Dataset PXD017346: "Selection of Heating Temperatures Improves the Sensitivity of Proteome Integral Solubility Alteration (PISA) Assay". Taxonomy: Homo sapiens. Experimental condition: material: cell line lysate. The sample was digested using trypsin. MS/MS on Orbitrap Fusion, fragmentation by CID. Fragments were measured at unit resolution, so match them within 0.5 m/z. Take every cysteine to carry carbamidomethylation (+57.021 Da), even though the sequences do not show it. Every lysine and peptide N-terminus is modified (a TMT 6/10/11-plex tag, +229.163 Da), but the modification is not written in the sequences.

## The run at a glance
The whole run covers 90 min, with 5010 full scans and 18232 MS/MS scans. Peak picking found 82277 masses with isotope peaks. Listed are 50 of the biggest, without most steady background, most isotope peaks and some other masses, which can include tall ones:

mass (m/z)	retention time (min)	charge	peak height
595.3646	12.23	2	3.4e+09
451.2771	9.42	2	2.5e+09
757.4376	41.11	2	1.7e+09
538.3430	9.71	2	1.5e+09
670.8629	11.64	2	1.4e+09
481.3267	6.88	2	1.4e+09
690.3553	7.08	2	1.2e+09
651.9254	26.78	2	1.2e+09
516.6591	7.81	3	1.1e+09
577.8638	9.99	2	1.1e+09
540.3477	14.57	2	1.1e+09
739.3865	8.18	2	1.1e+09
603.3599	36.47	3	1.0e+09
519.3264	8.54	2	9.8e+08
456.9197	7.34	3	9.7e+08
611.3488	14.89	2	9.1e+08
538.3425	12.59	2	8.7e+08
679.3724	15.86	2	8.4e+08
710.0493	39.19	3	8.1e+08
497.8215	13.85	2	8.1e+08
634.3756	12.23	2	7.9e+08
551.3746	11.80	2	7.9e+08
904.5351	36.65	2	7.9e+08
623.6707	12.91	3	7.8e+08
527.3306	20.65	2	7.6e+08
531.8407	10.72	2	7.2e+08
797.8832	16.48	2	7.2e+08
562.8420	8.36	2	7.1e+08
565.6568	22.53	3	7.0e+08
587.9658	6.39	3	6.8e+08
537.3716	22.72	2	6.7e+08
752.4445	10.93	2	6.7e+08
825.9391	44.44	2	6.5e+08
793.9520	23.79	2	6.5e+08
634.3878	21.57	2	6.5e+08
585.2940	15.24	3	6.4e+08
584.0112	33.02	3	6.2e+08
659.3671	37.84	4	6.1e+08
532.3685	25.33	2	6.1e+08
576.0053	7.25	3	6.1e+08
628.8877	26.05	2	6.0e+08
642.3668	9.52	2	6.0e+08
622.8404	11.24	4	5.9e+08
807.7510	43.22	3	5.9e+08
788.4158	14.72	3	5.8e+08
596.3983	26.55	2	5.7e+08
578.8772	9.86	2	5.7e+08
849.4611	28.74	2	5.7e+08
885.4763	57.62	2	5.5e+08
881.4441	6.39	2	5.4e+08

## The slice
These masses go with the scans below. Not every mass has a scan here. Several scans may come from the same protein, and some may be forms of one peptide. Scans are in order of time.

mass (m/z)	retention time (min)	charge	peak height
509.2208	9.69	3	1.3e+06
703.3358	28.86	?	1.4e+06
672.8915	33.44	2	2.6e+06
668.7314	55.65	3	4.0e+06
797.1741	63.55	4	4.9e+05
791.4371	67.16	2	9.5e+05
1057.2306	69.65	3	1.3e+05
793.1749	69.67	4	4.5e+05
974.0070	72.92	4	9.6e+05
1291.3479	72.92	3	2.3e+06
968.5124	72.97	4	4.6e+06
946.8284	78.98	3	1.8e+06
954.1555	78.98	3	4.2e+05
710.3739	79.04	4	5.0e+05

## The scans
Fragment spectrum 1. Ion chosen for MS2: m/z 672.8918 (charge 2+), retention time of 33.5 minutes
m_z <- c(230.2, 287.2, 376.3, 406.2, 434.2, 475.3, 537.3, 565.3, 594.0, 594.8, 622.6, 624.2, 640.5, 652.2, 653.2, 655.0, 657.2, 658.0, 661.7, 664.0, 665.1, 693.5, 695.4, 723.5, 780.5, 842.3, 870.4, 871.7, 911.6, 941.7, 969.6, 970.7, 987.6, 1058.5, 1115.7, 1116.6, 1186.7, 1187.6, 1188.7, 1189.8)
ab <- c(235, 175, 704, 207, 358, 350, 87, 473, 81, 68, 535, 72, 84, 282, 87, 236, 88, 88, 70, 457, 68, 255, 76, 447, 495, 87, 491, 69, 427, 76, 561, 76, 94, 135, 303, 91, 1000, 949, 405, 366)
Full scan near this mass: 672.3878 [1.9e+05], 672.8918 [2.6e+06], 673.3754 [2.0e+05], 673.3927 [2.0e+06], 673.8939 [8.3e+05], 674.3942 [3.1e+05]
Rank 1: GFMSAFVK
How sure: 99%
From: Dihydrolipoyllysine-residue succinyltransferase component of 2-oxoglutarate dehydrogenase complex, mitochondrial (DLST, P36957)
Fragment assignments:
376.3,y1+ +K
475.3,y2+ +V
622.6,y3+ +F
693.5,y4+ +A
780.5,y5+ +S
911.6,y6+ +M
1058.5,y7+ +F
287.2,b1+ +G
434.2,b2+ +F
565.3,b3+ +M
652.2,b4+ +S
723.5,b5+ +A
870.4,b6+ +F
969.6,b7+ +V
406.2,a2+
537.3,a3+
695.4,a5+
664.0,precursor-H2O++
653.2,b4+ 13C
970.7,b7+ 13C

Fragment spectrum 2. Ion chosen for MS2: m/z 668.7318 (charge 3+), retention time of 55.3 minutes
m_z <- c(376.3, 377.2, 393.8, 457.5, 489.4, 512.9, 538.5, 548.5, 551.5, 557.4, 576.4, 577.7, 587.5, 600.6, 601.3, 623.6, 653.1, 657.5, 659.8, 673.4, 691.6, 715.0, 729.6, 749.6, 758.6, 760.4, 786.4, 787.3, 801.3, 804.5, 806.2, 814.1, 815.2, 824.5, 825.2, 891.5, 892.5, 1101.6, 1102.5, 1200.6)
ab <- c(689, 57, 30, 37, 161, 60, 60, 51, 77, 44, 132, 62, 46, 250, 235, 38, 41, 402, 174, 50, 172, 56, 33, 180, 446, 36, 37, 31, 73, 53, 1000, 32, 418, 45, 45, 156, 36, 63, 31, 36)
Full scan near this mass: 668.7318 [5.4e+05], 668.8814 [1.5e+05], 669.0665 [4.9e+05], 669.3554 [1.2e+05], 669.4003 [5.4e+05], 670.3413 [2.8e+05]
Rank 1: LFNGTEPIVLDSLK
How sure: 99%
From: BTB/POZ domain-containing protein KCTD15 (KCTD15, Q96SI1)
Fragment assignments:
376.3,y1+ +K
489.4,y2+ +L
576.4,y3+ +S
691.6,y4+ +D
804.5,y5+ +L
557.4,y8++ +PIV
891.5,b6+
1101.6,b8+ +PI
551.5,b8++
1200.6,b9+ +V
600.6,b9++
657.5,b10++ +L
715.0,b11++ +D
758.6,b12++ +S
815.2,b13++ +L
673.4,y4-H2O+
806.2,b13-H2O++
749.6,b12-H2O++ or y12-NH3++
377.2,y1+ 13C
892.5,b6+ 13C
1102.5,b8+ 13C

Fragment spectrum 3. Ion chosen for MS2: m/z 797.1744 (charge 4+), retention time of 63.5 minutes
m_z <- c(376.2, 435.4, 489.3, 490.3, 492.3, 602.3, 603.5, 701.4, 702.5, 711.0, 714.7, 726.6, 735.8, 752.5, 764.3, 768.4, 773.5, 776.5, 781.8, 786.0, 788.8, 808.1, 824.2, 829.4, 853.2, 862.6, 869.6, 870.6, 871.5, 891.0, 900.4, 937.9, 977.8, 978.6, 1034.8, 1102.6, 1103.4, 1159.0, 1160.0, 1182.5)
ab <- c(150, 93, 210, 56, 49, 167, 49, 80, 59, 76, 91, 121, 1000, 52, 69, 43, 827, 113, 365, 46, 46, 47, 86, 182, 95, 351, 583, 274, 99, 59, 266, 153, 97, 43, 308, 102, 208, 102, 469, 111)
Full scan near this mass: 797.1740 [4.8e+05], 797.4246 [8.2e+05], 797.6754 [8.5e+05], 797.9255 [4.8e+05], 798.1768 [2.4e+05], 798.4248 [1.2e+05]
Rank 1: YNM[Oxidation]GLPVDFDQYNELHLPAVILK, carrying a sodium ion in place of a proton (+21.982 Da) at an undetermined site
How sure: 40%
Close rivals: anything else (prob. 60%)
From: Rho GTPase-activating protein 1 (ARHGAP1, Q07960), if the peptide is right
Fragment assignments:
376.2,y1+ +K
489.3,y2+ +L
602.3,y3+ +I
701.4,y4+ +V
869.6,y6+ +PA
435.4,y6++
824.2,b5+
977.8,b14++
1159.0,b17++ +LHL
1102.6,b16++ or y8-NH3+
490.3,y2+ 13C
870.6,y6+ 13C

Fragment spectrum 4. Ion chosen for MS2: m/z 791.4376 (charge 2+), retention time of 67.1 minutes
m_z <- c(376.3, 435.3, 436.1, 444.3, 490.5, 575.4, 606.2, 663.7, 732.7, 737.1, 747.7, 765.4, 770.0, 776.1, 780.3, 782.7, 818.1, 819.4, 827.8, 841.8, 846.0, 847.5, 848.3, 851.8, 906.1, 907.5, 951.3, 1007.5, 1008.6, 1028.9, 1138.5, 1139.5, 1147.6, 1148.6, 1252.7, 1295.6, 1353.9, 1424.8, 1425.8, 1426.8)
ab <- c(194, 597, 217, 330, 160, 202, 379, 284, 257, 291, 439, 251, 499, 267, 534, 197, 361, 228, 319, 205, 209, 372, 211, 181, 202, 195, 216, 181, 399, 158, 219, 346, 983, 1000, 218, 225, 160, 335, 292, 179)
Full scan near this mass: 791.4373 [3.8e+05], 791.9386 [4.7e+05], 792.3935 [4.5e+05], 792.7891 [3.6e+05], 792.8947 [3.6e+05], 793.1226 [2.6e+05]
Rank 1: TIMGWTLDFLR
How sure: 99%
From: Apoptosis regulator BAX (BAX, Q07812)
Fragment assignments:
435.3,y3+ +FLR
1007.5,y8+
1138.5,y9+ +M
444.3,b2+ +TI
575.4,b3+ +M
1147.6,b8+
782.7,precursor-H2O++
436.1,y3+ 13C

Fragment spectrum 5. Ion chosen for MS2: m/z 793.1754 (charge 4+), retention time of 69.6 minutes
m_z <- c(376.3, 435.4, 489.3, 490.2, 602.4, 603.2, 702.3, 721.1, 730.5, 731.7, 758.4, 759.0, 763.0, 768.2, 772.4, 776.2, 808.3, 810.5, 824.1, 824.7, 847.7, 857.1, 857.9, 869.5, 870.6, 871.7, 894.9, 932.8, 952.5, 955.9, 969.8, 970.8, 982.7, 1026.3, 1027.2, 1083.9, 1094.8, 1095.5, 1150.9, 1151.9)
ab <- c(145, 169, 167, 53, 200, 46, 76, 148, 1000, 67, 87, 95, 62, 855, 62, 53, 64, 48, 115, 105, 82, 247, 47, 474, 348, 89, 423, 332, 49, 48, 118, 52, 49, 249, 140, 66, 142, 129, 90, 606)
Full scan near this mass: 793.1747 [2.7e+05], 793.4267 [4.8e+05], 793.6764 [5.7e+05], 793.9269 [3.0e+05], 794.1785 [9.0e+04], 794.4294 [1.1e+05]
Rank 1: YNMGLPVDFDQYNELHLPAVILK plus a sodium ion in place of a proton (+21.982 Da), site not determined
How sure: 90%
From: Rho GTPase-activating protein 1 (ARHGAP1, Q07960)
Fragment assignments:
376.3,y1+ +K
489.3,y2+ +L
602.4,y3+ +I
772.4,y5+ +AV
869.5,y6+ +P
435.4,y6++
982.7,y7+ +L
894.9,y13++
952.5,y14++ +D
1083.9,y16++ +DF
808.3,b5+
969.8,b14++
1094.8,b16++ +LH
1150.9,b17++ +L
1026.3,y15++ or b15++

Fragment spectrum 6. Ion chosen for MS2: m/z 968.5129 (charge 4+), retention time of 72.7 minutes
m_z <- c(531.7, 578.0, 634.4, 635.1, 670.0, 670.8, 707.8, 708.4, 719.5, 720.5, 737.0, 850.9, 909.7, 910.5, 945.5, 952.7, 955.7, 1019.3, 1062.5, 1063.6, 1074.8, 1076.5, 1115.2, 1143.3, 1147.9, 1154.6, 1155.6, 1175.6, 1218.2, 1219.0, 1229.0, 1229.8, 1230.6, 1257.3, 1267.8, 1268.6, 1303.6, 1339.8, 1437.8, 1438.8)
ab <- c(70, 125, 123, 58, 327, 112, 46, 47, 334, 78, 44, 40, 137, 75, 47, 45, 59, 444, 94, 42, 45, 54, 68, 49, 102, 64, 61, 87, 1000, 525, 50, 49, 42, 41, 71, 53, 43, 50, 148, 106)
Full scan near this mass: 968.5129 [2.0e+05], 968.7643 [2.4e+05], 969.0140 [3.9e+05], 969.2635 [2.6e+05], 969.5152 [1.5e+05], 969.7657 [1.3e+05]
Rank 1: NLNYDTFGLAVPSTLPAGPEIGPSPAPPYGLFVGGR
How sure: 60%
Close rivals: anything else (prob. 40%)
From: Aldehyde dehydrogenase family 16 member A1 (ALDH16A1, Q8IZ83), if the peptide is right
Fragment assignments:
1062.5,y10+
531.7,y10++
1154.6,b8+
578.0,b8++
634.4,b9++ +L
670.0,b10++ +A
1437.8,b11+ +V
719.5,b11++
1063.6,y10+ 13C
1438.8,b11+ 13C

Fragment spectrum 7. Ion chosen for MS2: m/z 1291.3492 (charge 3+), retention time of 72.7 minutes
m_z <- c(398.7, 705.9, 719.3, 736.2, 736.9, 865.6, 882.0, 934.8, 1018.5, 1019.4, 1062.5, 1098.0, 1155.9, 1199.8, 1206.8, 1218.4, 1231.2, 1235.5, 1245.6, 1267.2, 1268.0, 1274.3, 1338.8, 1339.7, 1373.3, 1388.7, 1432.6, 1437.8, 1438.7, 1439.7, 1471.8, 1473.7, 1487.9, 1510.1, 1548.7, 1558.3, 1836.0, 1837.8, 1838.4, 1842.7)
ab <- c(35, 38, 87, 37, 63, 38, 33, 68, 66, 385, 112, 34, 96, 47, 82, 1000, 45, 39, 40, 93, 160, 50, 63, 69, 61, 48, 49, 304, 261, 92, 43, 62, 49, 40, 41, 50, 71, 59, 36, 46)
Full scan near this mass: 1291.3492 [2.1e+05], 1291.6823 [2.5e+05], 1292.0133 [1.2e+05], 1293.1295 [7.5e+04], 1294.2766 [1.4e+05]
Rank 1: NLNYDTFGLAVPSTLPAGPEIGPSPAPPYGLFVGGR with an M+1 precursor
How sure: 90%
From: Aldehyde dehydrogenase family 16 member A1 (ALDH16A1, Q8IZ83)
Fragment assignments:
1062.5,y10+
1471.8,y15+
934.8,y19++
1018.5,y21++ +PA
1267.2,y26++
1338.8,b10+
1437.8,b11+ +V
719.3,b11++
1836.0,b15+
1438.7,b11+ 13C

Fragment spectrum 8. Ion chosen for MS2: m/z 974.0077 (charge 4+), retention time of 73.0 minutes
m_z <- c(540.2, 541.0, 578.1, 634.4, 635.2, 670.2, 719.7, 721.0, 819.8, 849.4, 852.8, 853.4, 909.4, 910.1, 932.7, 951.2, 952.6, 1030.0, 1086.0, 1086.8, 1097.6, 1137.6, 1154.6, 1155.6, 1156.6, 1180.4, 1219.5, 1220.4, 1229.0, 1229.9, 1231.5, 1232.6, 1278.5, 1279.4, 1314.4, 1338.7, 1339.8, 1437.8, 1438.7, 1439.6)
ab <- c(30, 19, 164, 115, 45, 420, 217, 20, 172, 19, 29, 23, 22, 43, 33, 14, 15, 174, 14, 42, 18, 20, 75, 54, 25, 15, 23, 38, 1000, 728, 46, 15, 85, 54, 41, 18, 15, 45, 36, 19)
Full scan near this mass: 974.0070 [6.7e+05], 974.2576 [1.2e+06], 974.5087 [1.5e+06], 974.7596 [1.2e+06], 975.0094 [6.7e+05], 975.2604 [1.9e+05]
Rank 1: none found

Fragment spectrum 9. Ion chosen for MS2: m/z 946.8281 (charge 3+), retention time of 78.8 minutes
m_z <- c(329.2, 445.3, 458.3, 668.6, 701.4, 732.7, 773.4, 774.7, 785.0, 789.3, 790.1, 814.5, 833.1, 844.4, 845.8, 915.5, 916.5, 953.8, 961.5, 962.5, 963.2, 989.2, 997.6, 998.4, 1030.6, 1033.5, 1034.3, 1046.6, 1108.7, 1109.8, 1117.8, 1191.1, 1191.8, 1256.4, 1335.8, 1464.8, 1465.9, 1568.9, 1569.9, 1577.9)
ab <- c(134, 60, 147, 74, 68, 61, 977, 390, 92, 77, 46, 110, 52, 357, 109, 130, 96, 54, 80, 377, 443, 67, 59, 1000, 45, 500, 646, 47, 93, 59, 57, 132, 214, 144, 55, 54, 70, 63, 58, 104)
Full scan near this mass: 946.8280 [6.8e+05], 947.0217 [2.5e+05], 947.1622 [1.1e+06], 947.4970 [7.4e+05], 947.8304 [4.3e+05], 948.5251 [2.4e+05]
Rank 1: ATEGILFFNLELSQMAAPAFEPGR
How sure: 99%
From: Exosome complex component RRP45 (EXOSC9, Q06265)
Fragment assignments:
329.2,y3+ +PGR
458.3,y4+ +E
773.4,y7+ +PAF
844.4,y8+ +A
915.5,y9+ +A
1046.6,y10+ +M
701.4,b5+
814.5,b6+ +L
961.5,b7+ +F
1335.8,b10+ +FNL
1464.8,b11+ +E
1577.9,b12+ +L
789.3,b12++
833.1,b13++ +S
962.5,b15++ +QM
998.4,b16++ +A
1033.5,b17++ +A
1191.1,b20++ +PAF
989.2,b16-H2O++
1108.7,b8+ or b19-H2O++
916.5,y9+ 13C

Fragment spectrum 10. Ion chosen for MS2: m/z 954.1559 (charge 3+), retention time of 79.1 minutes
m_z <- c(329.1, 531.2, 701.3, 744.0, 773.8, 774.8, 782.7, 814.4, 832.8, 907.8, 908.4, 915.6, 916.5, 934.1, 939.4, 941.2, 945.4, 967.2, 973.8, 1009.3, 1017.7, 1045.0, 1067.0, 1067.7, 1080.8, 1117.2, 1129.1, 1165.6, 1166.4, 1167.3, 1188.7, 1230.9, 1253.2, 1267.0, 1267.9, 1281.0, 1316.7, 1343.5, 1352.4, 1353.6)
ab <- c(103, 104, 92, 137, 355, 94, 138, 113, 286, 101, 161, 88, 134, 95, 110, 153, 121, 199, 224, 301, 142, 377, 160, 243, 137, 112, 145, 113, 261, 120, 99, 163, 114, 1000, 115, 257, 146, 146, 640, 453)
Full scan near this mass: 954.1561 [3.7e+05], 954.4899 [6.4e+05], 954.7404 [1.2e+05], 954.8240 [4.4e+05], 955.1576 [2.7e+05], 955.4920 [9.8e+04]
Rank 1: ATEGILFFNLELSQMAAPAFEPGR + a sodium ion in place of a proton (+21.982 Da) (site open)
How sure: 40%
Close rivals: anything else (prob. 60%)
From: Exosome complex component RRP45 (EXOSC9, Q06265), if the peptide is right
Fragment assignments:
329.1,y3+ +PGR
915.6,y9+
1080.8,y19++
1165.6,y21++ +GI
1281.0,y23++ +TE
531.2,b3+ +ATE
701.3,b5+ +GI
814.4,b6+ +L
744.0,b11++
908.4,b14++ +LSQ
973.8,b15++ +M
1009.3,b16++ +A
1045.0,b17++ +A
1267.0,b21++
1343.5,b23++ +PG

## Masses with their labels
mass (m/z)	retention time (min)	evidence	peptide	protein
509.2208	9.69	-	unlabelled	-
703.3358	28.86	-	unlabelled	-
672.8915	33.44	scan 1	GFMSAFVK	DLST
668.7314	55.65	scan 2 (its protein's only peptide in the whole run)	LFNGTEPIVLDSLK	KCTD15 (rests on one peptide)
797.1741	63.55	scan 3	YNM[Oxidation]GLPVDFDQYNELHLPAVILK + a sodium ion in place of a proton (+21.982 Da) (site open) (only a guess)	ARHGAP1, if the peptide is right
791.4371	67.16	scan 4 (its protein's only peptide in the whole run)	TIMGWTLDFLR	BAX (rests on one peptide)
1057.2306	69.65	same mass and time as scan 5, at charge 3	YNMGLPVDFDQYNELHLPAVILK and a sodium ion in place of a proton (+21.982 Da), position not fixed by the fragments	ARHGAP1
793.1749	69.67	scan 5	YNMGLPVDFDQYNELHLPAVILK plus a sodium ion in place of a proton (+21.982 Da), site not determined	ARHGAP1
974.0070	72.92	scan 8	unlabelled	-
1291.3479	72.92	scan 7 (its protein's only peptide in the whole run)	NLNYDTFGLAVPSTLPAGPEIGPSPAPPYGLFVGGR with an M+1 precursor	ALDH16A1 (rests on one peptide)
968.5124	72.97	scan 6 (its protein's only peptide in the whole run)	NLNYDTFGLAVPSTLPAGPEIGPSPAPPYGLFVGGR (uncertain)	ALDH16A1, if the peptide is right (rests on one peptide)
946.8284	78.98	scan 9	ATEGILFFNLELSQMAAPAFEPGR	EXOSC9
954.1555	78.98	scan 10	ATEGILFFNLELSQMAAPAFEPGR plus a sodium ion in place of a proton (+21.982 Da), site not determined (only a guess)	EXOSC9, if the peptide is right
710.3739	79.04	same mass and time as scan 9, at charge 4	ATEGILFFNLELSQMAAPAFEPGR	EXOSC9